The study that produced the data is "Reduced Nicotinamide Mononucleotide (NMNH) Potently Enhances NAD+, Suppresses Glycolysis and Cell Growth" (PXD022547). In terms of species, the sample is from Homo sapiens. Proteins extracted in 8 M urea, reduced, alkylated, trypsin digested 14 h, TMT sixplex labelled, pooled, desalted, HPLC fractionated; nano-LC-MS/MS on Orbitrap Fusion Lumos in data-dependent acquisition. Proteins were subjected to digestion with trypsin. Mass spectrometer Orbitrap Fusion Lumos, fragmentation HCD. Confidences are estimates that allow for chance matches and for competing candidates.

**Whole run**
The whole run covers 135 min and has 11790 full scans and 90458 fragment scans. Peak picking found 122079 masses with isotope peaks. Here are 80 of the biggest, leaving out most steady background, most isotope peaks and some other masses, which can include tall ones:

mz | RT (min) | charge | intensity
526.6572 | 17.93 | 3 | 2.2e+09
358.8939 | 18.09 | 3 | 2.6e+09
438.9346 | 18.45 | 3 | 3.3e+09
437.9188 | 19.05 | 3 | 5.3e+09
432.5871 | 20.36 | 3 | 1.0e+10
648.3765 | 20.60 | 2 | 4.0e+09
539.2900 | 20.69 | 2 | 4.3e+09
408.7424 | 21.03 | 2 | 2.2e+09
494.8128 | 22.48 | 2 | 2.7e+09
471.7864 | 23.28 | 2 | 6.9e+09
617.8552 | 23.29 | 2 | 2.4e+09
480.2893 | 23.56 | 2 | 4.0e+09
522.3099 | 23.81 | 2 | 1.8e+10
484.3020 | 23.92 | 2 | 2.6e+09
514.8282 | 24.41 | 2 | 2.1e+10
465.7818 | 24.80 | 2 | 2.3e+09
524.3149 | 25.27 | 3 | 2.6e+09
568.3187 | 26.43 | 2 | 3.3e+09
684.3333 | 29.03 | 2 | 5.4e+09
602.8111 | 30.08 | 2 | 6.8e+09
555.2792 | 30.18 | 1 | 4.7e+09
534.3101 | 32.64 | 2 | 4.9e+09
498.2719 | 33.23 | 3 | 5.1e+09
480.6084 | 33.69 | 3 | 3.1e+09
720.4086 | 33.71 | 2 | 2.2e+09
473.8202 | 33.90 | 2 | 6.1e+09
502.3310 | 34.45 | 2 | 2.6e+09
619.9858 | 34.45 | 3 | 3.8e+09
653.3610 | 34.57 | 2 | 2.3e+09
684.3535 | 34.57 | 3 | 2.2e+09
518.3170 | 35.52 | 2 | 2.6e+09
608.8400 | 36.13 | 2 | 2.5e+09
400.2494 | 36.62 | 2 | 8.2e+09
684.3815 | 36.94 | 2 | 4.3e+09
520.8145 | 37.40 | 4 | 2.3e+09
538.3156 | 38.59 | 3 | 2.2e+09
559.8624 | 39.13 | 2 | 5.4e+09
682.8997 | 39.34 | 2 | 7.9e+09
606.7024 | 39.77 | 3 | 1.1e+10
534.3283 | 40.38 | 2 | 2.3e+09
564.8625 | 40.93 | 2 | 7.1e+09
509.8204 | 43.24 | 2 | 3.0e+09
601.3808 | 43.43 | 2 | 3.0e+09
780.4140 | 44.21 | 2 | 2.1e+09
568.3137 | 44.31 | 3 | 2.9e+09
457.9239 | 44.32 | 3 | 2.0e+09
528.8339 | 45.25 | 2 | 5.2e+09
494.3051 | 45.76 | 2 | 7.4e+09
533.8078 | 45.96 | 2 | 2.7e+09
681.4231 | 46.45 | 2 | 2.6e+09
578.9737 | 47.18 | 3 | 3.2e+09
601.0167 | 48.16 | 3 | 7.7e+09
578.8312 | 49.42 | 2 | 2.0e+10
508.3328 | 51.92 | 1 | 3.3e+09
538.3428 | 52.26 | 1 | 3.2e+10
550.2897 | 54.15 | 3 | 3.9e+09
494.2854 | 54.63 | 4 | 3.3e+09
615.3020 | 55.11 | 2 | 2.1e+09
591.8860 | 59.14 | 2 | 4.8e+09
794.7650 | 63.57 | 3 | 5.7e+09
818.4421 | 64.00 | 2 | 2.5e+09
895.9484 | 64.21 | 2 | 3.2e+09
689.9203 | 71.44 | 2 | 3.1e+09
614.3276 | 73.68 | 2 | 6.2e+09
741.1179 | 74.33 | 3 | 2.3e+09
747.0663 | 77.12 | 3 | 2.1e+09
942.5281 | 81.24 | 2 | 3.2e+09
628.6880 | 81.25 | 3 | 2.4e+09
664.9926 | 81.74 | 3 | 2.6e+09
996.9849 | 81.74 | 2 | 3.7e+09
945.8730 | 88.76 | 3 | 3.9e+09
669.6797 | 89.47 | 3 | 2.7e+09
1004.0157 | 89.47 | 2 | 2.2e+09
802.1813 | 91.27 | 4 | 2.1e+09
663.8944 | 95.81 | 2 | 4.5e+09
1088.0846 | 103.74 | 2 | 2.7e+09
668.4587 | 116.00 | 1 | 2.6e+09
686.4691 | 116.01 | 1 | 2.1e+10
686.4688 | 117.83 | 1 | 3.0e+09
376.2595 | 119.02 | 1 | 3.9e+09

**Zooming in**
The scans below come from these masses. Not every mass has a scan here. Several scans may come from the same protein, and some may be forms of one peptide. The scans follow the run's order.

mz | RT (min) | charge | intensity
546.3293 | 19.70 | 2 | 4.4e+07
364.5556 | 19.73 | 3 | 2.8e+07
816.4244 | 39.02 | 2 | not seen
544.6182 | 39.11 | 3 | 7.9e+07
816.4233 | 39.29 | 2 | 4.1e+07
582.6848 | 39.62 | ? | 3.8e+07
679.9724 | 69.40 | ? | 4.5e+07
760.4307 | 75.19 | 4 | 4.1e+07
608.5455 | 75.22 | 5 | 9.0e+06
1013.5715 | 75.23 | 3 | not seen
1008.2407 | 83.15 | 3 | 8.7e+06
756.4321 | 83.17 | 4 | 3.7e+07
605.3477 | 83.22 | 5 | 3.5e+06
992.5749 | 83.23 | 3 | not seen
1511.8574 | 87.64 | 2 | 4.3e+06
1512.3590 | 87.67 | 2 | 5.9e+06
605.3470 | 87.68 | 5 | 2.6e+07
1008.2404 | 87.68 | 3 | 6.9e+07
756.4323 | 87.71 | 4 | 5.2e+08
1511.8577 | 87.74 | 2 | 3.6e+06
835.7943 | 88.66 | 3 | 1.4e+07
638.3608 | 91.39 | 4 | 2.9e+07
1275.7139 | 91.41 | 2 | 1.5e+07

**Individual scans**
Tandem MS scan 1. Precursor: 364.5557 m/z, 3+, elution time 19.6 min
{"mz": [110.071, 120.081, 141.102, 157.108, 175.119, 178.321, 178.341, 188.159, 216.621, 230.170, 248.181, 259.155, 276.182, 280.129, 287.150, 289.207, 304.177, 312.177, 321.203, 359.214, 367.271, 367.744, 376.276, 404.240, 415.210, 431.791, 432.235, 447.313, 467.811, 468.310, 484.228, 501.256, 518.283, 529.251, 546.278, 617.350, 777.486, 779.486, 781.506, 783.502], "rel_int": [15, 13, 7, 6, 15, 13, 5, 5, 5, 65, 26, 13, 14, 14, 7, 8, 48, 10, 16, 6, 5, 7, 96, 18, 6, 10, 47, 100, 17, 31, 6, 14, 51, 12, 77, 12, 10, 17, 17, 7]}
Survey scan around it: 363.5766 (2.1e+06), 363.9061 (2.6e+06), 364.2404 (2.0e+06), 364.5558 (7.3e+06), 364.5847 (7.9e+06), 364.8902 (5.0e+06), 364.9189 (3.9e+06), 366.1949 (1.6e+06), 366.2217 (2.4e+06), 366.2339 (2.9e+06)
Assigned peaks:
376.276 y1 +K[TMT6plex]
447.313 y2 +A
304.177 b2 +RF
432.235 b3 +Q
216.621 b3^2
546.278 b4 +N
287.150 b2-17
415.210 b3-17
529.251 b4-17
276.182 a2
404.240 a3
518.283 a4
120.081 immonium F
230.170 whole tag
What it could be:
#1 RFQNVAK[TMT6plex] 98%
Source protein: Endoplasmin (HSP90B1, P14625) (or a close relative)

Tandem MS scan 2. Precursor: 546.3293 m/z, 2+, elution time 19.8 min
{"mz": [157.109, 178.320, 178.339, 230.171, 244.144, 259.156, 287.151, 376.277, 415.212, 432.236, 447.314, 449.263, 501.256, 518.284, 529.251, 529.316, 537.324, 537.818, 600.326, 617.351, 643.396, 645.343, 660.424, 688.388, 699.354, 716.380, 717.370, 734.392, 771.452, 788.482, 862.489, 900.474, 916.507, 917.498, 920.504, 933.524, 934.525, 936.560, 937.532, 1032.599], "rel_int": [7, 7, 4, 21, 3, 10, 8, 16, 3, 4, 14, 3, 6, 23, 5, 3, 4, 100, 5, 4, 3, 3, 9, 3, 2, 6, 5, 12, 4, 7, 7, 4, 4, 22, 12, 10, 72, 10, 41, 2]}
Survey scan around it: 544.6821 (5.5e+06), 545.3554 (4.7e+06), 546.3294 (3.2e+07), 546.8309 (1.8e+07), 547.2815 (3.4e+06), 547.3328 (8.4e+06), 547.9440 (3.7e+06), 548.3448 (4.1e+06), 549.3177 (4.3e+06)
The same neutral mass as scan 1, in a different charge state and at about the same time. Recurring here: scan 1's b3, y1 and y2.
Assigned peaks:
376.277 y1 +K[TMT6plex]
447.314 y2 +A
660.424 y4 +NV
788.482 y5 +Q
432.236 b3 +RFQ
645.343 b5 +NV
716.380 b6 +A
643.396 y4-17
771.452 y5-17
287.151 b2-17
415.212 b3-17
529.251 b4-17
699.354 b6-17
617.351 a5
688.388 a6
537.324 prec-18^2
537.818 prec-17^2
230.171 whole tag
What it could be:
#1 RFQNVAK[TMT6plex] 95%
Source protein: Endoplasmin (HSP90B1, P14625) (or a close relative)

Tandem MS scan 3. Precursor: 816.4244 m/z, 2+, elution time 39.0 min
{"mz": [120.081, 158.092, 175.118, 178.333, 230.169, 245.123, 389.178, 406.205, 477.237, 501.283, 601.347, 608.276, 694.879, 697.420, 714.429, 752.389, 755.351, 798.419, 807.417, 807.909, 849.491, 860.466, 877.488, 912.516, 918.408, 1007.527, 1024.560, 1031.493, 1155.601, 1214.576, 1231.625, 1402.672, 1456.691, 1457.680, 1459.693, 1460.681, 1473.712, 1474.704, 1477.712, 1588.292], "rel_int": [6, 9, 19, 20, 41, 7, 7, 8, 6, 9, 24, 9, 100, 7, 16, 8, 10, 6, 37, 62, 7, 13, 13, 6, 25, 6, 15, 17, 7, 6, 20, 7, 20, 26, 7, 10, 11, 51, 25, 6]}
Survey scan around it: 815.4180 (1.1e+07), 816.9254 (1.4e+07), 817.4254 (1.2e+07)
Assigned peaks:
175.118 y1 +R
406.205 y4 +GSS
477.237 y5 +A
608.276 y6 +M
755.351 y7 +F
918.408 y8 +Y
1031.493 y9 +I
694.879 y10^2 +K[TMT6plex]
752.389 y11^2 +D
601.347 b3 +QDK[TMT6plex]
714.429 b4 +I
877.488 b5 +Y
1024.560 b6 +F
1155.601 b7 +M
158.092 y1-17
245.123 y2-17
389.178 y4-17
860.466 b5-17
1007.527 b6-17
807.417 prec-18^2
807.909 prec-17^2
120.081 immonium F
230.169 whole tag
What it could be:
#1 QDK[TMT6plex]IYFMAGSSR 99%
Source protein: Endoplasmin (HSP90B1, P14625)

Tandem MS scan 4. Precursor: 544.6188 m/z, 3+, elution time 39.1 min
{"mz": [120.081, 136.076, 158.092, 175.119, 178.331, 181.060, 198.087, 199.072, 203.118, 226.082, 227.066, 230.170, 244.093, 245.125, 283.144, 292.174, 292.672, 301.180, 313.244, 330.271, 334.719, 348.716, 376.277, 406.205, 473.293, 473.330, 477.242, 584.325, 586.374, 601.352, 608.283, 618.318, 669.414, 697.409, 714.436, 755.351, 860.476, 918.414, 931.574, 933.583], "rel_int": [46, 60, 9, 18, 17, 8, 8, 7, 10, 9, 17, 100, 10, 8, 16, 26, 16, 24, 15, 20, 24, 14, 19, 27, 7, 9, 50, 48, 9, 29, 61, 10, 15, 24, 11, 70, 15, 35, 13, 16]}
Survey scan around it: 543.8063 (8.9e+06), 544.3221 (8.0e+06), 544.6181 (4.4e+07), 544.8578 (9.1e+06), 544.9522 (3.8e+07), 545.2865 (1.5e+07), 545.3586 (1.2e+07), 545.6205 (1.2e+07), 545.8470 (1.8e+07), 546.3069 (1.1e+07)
Same neutral mass as scan 3, at another charge and at about the same time. The peaks in common include that scan's b3, b4, y1, y4, y5, y6, y7 and y8.
Assigned peaks:
175.119 y1 +R
406.205 y4 +GSS
477.242 y5 +A
608.283 y6 +M
755.351 y7 +F
918.414 y8 +Y
244.093 b2 +QD
601.352 b3 +K[TMT6plex]
301.180 b3^2
714.436 b4 +I
158.092 y1-17
245.125 y2-17
226.082 b2-18
227.066 b2-17
584.325 b3-17
292.174 b3-18^2
697.409 b4-17
348.716 b4-18^2
860.476 b5-17
473.293 internal DK[TMT6plex]
586.374 internal DK[TMT6plex]I
120.081 immonium F
136.076 immonium Y
230.170 whole tag
What it could be:
#1 QDK[TMT6plex]IYFMAGSSR 99%
Source protein: Endoplasmin (HSP90B1, P14625)

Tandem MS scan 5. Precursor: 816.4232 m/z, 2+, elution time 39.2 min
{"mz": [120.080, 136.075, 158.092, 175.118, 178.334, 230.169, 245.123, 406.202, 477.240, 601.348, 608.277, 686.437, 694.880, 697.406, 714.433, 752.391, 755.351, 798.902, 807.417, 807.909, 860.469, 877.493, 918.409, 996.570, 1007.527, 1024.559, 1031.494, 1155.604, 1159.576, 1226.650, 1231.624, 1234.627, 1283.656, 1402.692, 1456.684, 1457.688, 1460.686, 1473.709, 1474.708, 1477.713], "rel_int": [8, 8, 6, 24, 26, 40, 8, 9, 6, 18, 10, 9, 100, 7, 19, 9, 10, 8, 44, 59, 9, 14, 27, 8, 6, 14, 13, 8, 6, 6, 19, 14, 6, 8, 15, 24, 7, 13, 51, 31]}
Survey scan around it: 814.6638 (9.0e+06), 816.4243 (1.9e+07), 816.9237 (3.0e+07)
Same precursor as scan 3 and at about the same time. The peaks in common include that scan's y4, y5, y6, y7, y8, y9, y10^2 and y11^2.
Assigned peaks:
175.118 y1 +R
406.202 y4 +GSS
477.240 y5 +A
608.277 y6 +M
755.351 y7 +F
918.409 y8 +Y
1031.494 y9 +I
694.880 y10^2 +K[TMT6plex]
752.391 y11^2 +D
601.348 b3 +QDK[TMT6plex]
714.433 b4 +I
877.493 b5 +Y
1024.559 b6 +F
1155.604 b7 +M
1226.650 b8 +A
1283.656 b9 +G
158.092 y1-17
245.123 y2-17
697.406 b4-17
860.469 b5-17
1007.527 b6-17
686.437 a4
996.570 a6
807.417 prec-18^2
807.909 prec-17^2
120.080 immonium F
136.075 immonium Y
230.169 whole tag
What it could be:
#1 QDK[TMT6plex]IYFMAGSSR 99%
Source protein: Endoplasmin (HSP90B1, P14625)

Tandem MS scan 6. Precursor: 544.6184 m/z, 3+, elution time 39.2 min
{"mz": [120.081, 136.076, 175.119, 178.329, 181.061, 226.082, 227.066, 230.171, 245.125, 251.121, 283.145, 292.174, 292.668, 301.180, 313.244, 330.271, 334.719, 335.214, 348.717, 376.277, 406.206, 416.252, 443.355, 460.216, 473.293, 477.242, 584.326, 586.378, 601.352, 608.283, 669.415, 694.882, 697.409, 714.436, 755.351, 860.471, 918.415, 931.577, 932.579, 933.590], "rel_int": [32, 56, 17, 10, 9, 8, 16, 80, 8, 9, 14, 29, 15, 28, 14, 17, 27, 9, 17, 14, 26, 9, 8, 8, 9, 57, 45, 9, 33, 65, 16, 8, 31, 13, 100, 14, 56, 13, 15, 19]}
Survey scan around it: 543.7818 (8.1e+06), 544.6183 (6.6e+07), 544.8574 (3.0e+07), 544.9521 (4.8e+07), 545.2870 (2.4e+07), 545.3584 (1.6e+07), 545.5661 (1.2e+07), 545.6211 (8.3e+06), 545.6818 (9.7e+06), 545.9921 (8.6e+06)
The same neutral mass as scan 3, in a different charge state and at about the same time. The peaks in common include scan 3's b4, y1, y4, y5, y6, y7, y8 and y10^2.
Assigned peaks:
175.119 y1 +R
406.206 y4 +GSS
477.242 y5 +A
608.283 y6 +M
755.351 y7 +F
918.415 y8 +Y
694.882 y10^2 +K[TMT6plex]I
601.352 b3 +QDK[TMT6plex]
301.180 b3^2
714.436 b4 +I
245.125 y2-17
460.216 y5-17
226.082 b2-18
227.066 b2-17
584.326 b3-17
292.174 b3-18^2
292.668 b3-17^2
697.409 b4-17
348.717 b4-18^2
860.471 b5-17
473.293 internal DK[TMT6plex]
586.378 internal DK[TMT6plex]I
120.081 immonium F
136.076 immonium Y
230.171 whole tag
What it could be:
#1 QDK[TMT6plex]IYFMAGSSR 99%
Source protein: Endoplasmin (HSP90B1, P14625)

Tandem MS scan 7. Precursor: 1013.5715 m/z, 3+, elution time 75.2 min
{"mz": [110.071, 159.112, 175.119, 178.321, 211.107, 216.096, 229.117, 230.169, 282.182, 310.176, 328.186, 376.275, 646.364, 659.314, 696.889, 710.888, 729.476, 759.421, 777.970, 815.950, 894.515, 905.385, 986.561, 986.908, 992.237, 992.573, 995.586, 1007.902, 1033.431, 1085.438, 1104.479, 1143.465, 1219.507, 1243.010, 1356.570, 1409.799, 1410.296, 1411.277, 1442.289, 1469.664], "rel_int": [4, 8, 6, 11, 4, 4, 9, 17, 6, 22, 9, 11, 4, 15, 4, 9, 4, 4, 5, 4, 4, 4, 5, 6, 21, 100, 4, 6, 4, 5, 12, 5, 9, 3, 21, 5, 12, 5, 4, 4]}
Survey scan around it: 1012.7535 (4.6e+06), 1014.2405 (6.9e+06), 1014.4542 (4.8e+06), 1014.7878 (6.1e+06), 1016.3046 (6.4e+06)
Assigned peaks:
376.275 y1 +K[TMT6plex]
995.586 y4 +M[Oxidation]K[TMT6plex]D
646.364 b7^2
710.888 b8^2 +E
759.421 b9^2 +P
815.950 b10^2 +L
992.237 prec-64^3
1007.902 prec-17^3
230.169 whole tag
What it could be:
#1 [TMT6plex]-EAVEK[TMT6plex]EFEPLLNWM[Oxidation]K[TMT6plex]DK[TMT6plex] 90%
Source protein: Endoplasmin (HSP90B1, P14625)

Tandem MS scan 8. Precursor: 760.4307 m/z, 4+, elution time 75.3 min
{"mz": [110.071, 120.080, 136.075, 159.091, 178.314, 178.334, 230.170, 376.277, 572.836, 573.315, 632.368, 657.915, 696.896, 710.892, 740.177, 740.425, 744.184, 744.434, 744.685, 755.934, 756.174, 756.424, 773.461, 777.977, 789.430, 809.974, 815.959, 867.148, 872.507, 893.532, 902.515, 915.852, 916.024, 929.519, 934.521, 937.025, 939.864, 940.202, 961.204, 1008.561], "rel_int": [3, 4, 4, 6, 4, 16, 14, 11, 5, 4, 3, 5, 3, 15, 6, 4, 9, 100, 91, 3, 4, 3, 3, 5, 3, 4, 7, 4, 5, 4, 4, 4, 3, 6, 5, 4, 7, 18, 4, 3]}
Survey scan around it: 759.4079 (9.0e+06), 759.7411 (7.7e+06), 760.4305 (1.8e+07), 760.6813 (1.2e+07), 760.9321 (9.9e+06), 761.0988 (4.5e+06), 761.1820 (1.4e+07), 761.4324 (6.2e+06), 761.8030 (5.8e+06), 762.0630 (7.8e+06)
The same neutral mass as scan 7, at another charge and at about the same time. Recurring here: scan 7's b8^2, b10^2 and y1.
Assigned peaks:
376.277 y1 +K[TMT6plex]
809.974 y9^2
572.836 b6^2
710.892 b8^2 +FE
815.959 b10^2 +PL
872.507 b11^2 +L
929.519 b12^2 +N
777.977 y9-64^2
744.434 prec-64^4
755.934 prec-18^4
756.174 prec-17^4
120.080 immonium F
159.091 immonium W
230.170 whole tag
744.685 prec-64^4 13C
756.424 prec-17^4 13C
What it could be:
#1 [TMT6plex]-EAVEK[TMT6plex]EFEPLLNWM[Oxidation]K[TMT6plex]DK[TMT6plex] 90%
Source protein: Endoplasmin (HSP90B1, P14625)

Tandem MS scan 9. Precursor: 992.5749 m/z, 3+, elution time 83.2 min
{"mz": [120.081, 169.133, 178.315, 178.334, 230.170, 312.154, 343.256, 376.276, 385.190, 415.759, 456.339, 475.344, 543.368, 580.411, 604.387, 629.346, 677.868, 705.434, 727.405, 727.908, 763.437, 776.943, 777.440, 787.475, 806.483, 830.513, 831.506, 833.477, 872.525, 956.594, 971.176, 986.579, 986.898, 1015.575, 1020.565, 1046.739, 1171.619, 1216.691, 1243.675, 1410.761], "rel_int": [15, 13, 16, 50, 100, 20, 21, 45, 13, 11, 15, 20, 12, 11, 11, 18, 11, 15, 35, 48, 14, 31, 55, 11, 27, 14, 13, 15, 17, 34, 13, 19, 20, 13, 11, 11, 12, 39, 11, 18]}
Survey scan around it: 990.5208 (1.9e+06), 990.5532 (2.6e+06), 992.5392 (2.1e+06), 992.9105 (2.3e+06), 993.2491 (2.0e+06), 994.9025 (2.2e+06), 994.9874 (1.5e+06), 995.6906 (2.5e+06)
Assigned peaks:
376.276 y1 +K[TMT6plex]
1046.739 y5
580.411 y6^2 +L
343.256 b1 +[TMT6plex]-L
456.339 b2 +I
543.368 b3 +S
872.525 b6 +LTD
986.579 prec-18^3
986.898 prec-17^3
230.170 whole tag
What it could be:
#1 [TMT6plex]-LISLTDEN[Deamidated]ALSGNEELTVK[TMT6plex]IK[TMT6plex] 40%
#2 [TMT6plex]-LISLTDENALSGN[Deamidated]EELTVK[TMT6plex]IK[TMT6plex] 35%
#3 another sequence or form 25%
Source protein: Endoplasmin (HSP90B1, P14625), if the peptide is right

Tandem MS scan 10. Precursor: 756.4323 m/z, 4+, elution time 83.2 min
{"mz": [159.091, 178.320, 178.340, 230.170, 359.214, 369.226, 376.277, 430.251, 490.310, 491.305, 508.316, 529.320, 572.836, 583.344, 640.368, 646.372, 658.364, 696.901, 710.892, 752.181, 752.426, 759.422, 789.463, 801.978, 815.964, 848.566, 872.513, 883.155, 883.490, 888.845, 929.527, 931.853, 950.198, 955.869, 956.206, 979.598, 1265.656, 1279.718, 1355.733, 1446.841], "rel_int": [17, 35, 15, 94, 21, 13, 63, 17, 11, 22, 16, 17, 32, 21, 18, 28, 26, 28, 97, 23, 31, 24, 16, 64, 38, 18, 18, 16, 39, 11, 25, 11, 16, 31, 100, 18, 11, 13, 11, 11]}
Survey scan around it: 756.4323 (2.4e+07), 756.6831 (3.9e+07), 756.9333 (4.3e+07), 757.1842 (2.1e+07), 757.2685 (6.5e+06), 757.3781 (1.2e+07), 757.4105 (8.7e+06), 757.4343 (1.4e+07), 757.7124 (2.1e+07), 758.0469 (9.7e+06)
Compared with scan 7, this peptide measures about 15.99 Da lighter. The peaks in common include scan 7's b7^2, b8^2, b9^2, b10^2 and y1. Shifted by that mass: scan 7's y4 to 979.598.
Assigned peaks:
376.277 y1 +K[TMT6plex]
491.305 y2 +D
848.566 y3 +K[TMT6plex]
979.598 y4 +M
490.310 y4^2
583.344 y5^2 +W
1279.718 y6 +N
640.368 y6^2
696.901 y7^2 +L
801.978 y9^2 +PL
888.845 y16^3
359.214 b1 +[TMT6plex]-E
430.251 b2 +A
529.320 b3 +V
658.364 b4 +E
508.316 b5^2 +K[TMT6plex]
572.836 b6^2 +E
646.372 b7^2 +F
710.892 b8^2 +E
759.422 b9^2 +P
815.964 b10^2 +L
872.513 b11^2 +L
929.527 b12^2 +N
883.155 b16^3
752.181 prec-17^4
159.091 immonium W
230.170 whole tag
752.426 prec-17^4 13C
883.490 b16^3 13C
What it could be:
#1 [TMT6plex]-EAVEK[TMT6plex]EFEPLLNWMK[TMT6plex]DK[TMT6plex] 99%
Source protein: Endoplasmin (HSP90B1, P14625)

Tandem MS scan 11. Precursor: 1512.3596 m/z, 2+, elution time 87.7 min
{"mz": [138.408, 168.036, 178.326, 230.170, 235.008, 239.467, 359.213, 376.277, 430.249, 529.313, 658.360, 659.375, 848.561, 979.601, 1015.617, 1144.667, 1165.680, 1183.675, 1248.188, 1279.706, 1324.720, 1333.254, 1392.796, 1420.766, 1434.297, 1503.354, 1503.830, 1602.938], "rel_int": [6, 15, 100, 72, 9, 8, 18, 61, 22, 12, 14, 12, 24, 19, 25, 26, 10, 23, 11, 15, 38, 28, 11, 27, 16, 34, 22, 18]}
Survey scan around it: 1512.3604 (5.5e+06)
Assigned peaks:
376.277 y1 +K[TMT6plex]
848.561 y3 +K[TMT6plex]D
979.601 y4 +M
1165.680 y5 +W
1279.706 y6 +N
1392.796 y7 +L
1602.938 y9 +PL
359.213 b1 +[TMT6plex]-E
430.249 b2 +A
529.313 b3 +V
658.360 b4 +E
1015.617 b5 +K[TMT6plex]
1144.667 b6 +E
1420.766 b8 +FE
1503.354 prec-17^2
230.170 whole tag
What it could be:
#1 [TMT6plex]-EAVEK[TMT6plex]EFEPLLNWMK[TMT6plex]DK[TMT6plex] isolated at M+1 99%
Source protein: Endoplasmin (HSP90B1, P14625)

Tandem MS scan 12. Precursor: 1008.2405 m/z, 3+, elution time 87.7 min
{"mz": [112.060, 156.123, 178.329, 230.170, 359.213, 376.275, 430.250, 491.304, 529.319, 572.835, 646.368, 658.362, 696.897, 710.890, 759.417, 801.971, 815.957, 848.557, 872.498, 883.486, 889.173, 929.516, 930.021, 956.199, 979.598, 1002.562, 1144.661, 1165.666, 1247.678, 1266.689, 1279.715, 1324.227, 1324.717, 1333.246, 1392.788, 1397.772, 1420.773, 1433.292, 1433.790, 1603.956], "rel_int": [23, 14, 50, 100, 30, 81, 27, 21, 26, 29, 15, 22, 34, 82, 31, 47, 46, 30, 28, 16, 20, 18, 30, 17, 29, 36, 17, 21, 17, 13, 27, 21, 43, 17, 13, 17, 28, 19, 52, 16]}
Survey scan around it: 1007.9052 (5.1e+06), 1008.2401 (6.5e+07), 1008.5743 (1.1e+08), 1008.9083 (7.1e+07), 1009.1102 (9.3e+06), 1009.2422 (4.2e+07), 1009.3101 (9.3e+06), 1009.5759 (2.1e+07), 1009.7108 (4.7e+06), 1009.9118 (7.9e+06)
Same neutral mass as scan 10, at another charge, but 4 min later. Shared peaks include that scan's b12^2, y1, y2, y3, y4, y6, y7^2 and y9^2.
Assigned peaks:
376.275 y1 +K[TMT6plex]
491.304 y2 +D
848.557 y3 +K[TMT6plex]
979.598 y4 +M
1165.666 y5 +W
1279.715 y6 +N
1392.788 y7 +L
696.897 y7^2
801.971 y9^2 +PL
359.213 b1 +[TMT6plex]-E
430.250 b2 +A
529.319 b3 +V
658.362 b4 +E
1144.661 b6 +K[TMT6plex]E
572.835 b6^2
646.368 b7^2 +F
1420.773 b8 +E
710.890 b8^2
759.417 b9^2 +P
815.957 b10^2 +L
872.498 b11^2 +L
929.516 b12^2 +N
1324.227 b16^2
1002.562 prec-17^3
230.170 whole tag
930.021 b12^2 13C
What it could be:
#1 [TMT6plex]-EAVEK[TMT6plex]EFEPLLNWMK[TMT6plex]DK[TMT6plex] 99%
Source protein: Endoplasmin (HSP90B1, P14625)

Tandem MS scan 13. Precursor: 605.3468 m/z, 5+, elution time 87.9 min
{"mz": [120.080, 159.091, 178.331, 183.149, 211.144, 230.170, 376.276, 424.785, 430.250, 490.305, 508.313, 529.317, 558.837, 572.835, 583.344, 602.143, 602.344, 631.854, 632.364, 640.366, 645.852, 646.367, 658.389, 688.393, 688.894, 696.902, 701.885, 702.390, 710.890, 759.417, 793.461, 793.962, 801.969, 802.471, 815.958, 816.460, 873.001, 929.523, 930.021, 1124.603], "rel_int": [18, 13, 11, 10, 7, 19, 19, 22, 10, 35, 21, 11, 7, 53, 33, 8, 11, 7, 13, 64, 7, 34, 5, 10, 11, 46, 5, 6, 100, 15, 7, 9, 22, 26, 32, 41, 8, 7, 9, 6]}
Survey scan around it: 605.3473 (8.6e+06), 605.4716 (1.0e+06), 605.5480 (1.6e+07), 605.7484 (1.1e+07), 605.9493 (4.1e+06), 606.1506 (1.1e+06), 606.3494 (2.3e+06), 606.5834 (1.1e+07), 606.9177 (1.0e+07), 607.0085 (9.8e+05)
The same neutral mass as scan 12, at another charge and at about the same time. Recurring here: that scan's b7^2, b8^2, b9^2, b10^2, b12^2, y1, y7^2 and y9^2.
Assigned peaks:
376.276 y1 +K[TMT6plex]
424.785 y3^2 +K[TMT6plex]D
490.305 y4^2 +M
583.344 y5^2 +W
640.366 y6^2 +N
696.902 y7^2 +L
801.969 y9^2 +PL
430.250 b2 +[TMT6plex]-EA
529.317 b3 +V
508.313 b5^2 +EK[TMT6plex]
572.835 b6^2 +E
646.367 b7^2 +F
710.890 b8^2 +E
759.417 b9^2 +P
815.958 b10^2 +L
929.523 b12^2 +LN
631.854 y6-17^2
688.393 y7-17^2
793.461 y9-17^2
701.885 b8-18^2
183.149 internal PL-28
211.144 internal PL
120.080 immonium F
159.091 immonium W
230.170 whole tag
688.894 y7-17^2 13C
702.390 b8-18^2 13C
793.962 y9-17^2 13C
802.471 y9^2 13C
816.460 b10^2 13C
930.021 b12^2 13C
What it could be:
#1 [TMT6plex]-EAVEK[TMT6plex]EFEPLLNWMK[TMT6plex]DK[TMT6plex] 99%
Source protein: Endoplasmin (HSP90B1, P14625)

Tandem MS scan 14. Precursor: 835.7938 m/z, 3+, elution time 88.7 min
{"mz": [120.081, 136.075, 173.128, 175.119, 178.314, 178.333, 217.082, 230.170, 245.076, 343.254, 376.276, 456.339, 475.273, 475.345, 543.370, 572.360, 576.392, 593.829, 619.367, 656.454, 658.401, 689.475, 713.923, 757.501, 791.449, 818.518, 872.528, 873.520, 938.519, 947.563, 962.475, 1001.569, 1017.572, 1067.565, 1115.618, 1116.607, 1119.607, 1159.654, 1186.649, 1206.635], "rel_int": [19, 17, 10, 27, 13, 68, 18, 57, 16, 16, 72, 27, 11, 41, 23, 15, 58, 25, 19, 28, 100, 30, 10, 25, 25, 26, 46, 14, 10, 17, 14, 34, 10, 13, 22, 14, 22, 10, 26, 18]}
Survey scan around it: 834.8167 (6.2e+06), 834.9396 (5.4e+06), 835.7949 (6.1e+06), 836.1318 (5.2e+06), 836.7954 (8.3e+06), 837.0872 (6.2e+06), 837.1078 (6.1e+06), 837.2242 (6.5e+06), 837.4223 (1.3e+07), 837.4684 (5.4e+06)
Assigned peaks:
376.276 y1 +K[TMT6plex]
475.345 y2 +V
576.392 y3 +T
689.475 y4 +L
818.518 y5 +E
947.563 y6 +E
1119.607 y8 +GN[Deamidated]
1206.635 y9 +S
343.254 b1 +[TMT6plex]-L
456.339 b2 +I
543.370 b3 +S
656.454 b4 +L
757.501 b5 +T
872.528 b6 +D
1001.569 b7 +E
1115.618 b8 +N
1186.649 b9 +A
217.082 internal TD
245.076 internal DE
230.170 whole tag
What it could be:
#1 [TMT6plex]-LISLTDENALSGN[Deamidated]EELTVK[TMT6plex] 98%
Source protein: Endoplasmin (HSP90B1, P14625)

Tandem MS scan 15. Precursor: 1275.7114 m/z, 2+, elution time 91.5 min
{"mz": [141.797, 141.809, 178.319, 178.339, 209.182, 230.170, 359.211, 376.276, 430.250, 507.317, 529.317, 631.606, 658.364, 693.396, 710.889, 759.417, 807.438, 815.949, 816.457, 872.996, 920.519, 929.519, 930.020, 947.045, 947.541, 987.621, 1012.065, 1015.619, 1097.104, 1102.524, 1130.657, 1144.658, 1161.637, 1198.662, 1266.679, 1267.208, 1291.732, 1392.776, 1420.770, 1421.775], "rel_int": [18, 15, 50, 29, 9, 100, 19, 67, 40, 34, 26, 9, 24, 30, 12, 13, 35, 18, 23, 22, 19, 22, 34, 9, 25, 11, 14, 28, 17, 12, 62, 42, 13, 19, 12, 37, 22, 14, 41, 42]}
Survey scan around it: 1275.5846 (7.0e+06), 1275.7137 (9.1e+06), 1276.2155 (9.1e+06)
Against scan 13, the neutral mass is about 472.29 Da lighter. Shared peaks include scan 13's b2, b3, b8^2, b9^2, b10^2, b12^2 and y1.
Assigned peaks:
376.276 y1 +K[TMT6plex]
507.317 y2 +M
693.396 y3 +W
807.438 y4 +N
920.519 y5 +L
1130.657 y7 +PL
947.045 y11^2
359.211 b1 +[TMT6plex]-E
430.250 b2 +A
529.317 b3 +V
658.364 b4 +E
1015.619 b5 +K[TMT6plex]
1144.658 b6 +E
1291.732 b7 +F
1420.770 b8 +E
710.889 b8^2
759.417 b9^2 +P
815.949 b10^2 +L
929.519 b12^2 +LN
987.621 a5
1392.776 a8
1267.208 prec-17^2
230.170 whole tag
816.457 b10^2 13C
930.020 b12^2 13C
1421.775 b8 13C
What it could be:
#1 [TMT6plex]-EAVEK[TMT6plex]EFEPLLNWMK[TMT6plex] 99%
Source protein: Endoplasmin (HSP90B1, P14625)

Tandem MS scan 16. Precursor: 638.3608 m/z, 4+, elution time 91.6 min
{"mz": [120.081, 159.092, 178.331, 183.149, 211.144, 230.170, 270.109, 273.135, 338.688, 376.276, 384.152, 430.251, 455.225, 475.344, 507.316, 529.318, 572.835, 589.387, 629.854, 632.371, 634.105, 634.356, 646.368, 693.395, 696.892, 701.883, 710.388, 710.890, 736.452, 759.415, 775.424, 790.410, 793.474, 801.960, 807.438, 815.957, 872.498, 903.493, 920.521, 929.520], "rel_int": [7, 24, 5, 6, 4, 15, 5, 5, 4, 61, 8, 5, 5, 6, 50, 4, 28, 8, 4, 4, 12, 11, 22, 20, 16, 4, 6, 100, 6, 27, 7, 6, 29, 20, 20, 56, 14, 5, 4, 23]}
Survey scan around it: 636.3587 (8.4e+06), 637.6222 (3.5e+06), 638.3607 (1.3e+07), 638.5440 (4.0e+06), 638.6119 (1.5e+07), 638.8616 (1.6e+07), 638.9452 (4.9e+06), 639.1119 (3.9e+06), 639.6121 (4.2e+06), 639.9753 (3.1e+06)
The same neutral mass as scan 15, in a different charge state and at about the same time. The peaks in common include scan 15's b9^2, b10^2, b12^2, y1, y2, y3, y4 and y5.
Assigned peaks:
376.276 y1 +K[TMT6plex]
507.316 y2 +M
693.395 y3 +W
807.438 y4 +N
920.521 y5 +L
430.251 b2 +[TMT6plex]-EA
529.318 b3 +V
572.835 b6^2 +EK[TMT6plex]E
646.368 b7^2 +F
710.890 b8^2 +E
759.415 b9^2 +P
815.957 b10^2 +L
872.498 b11^2 +L
929.520 b12^2 +N
338.688 y3-17^2
790.410 y4-17
903.493 y5-17
701.883 b8-18^2
634.105 prec-17^4
183.149 internal PL-28
211.144 internal PL
120.081 immonium F
159.092 immonium W
230.170 whole tag
634.356 prec-17^4 13C
What it could be:
#1 [TMT6plex]-EAVEK[TMT6plex]EFEPLLNWMK[TMT6plex] 99%
Source protein: Endoplasmin (HSP90B1, P14625)

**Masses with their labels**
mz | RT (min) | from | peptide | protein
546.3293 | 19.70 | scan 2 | RFQNVAK[TMT6plex] | HSP90B1 (or a close relative)
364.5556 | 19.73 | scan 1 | RFQNVAK[TMT6plex] | HSP90B1 (or a close relative)
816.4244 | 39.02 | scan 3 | QDK[TMT6plex]IYFMAGSSR | HSP90B1
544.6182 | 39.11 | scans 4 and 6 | QDK[TMT6plex]IYFMAGSSR | HSP90B1
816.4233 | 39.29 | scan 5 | QDK[TMT6plex]IYFMAGSSR | HSP90B1
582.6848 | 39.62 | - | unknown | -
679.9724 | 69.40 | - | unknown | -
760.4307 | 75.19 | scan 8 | [TMT6plex]-EAVEK[TMT6plex]EFEPLLNWM[Oxidation]K[TMT6plex]DK[TMT6plex] | HSP90B1
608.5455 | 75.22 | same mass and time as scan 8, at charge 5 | [TMT6plex]-EAVEK[TMT6plex]EFEPLLNWM[Oxidation]K[TMT6plex]DK[TMT6plex] | HSP90B1
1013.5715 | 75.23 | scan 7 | [TMT6plex]-EAVEK[TMT6plex]EFEPLLNWM[Oxidation]K[TMT6plex]DK[TMT6plex] | HSP90B1
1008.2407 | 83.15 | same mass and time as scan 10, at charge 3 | [TMT6plex]-EAVEK[TMT6plex]EFEPLLNWMK[TMT6plex]DK[TMT6plex] | HSP90B1
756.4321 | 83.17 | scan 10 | [TMT6plex]-EAVEK[TMT6plex]EFEPLLNWMK[TMT6plex]DK[TMT6plex] | HSP90B1
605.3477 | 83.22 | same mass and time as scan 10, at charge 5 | [TMT6plex]-EAVEK[TMT6plex]EFEPLLNWMK[TMT6plex]DK[TMT6plex] | HSP90B1
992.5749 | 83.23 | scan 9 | [TMT6plex]-LISLTDEN[Deamidated]ALSGNEELTVK[TMT6plex]IK[TMT6plex] (only a guess) | HSP90B1, if the peptide is right
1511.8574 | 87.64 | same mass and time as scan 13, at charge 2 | [TMT6plex]-EAVEK[TMT6plex]EFEPLLNWMK[TMT6plex]DK[TMT6plex] | HSP90B1
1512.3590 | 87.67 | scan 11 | [TMT6plex]-EAVEK[TMT6plex]EFEPLLNWMK[TMT6plex]DK[TMT6plex] isolated at M+1 | HSP90B1
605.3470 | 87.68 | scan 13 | [TMT6plex]-EAVEK[TMT6plex]EFEPLLNWMK[TMT6plex]DK[TMT6plex] | HSP90B1
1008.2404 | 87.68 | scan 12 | [TMT6plex]-EAVEK[TMT6plex]EFEPLLNWMK[TMT6plex]DK[TMT6plex] | HSP90B1
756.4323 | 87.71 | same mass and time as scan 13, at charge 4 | [TMT6plex]-EAVEK[TMT6plex]EFEPLLNWMK[TMT6plex]DK[TMT6plex] | HSP90B1
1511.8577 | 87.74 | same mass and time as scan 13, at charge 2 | [TMT6plex]-EAVEK[TMT6plex]EFEPLLNWMK[TMT6plex]DK[TMT6plex] | HSP90B1
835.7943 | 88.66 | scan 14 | [TMT6plex]-LISLTDENALSGN[Deamidated]EELTVK[TMT6plex] | HSP90B1
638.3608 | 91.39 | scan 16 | [TMT6plex]-EAVEK[TMT6plex]EFEPLLNWMK[TMT6plex] | HSP90B1
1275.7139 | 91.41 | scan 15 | [TMT6plex]-EAVEK[TMT6plex]EFEPLLNWMK[TMT6plex] | HSP90B1

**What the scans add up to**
- Scans 1, 2, 3, 4, 5, 6, 7, 8, 10, 11, 12, 13, 14, 15 and 16: 5 peptides of Endoplasmin (HSP90B1, P14625). These scans cover residues 117-135, 535-546, 587-593 and 609-625 of its 803 residues. 1 of the peptides could also come from a close relative. Scan 9 may belong here too.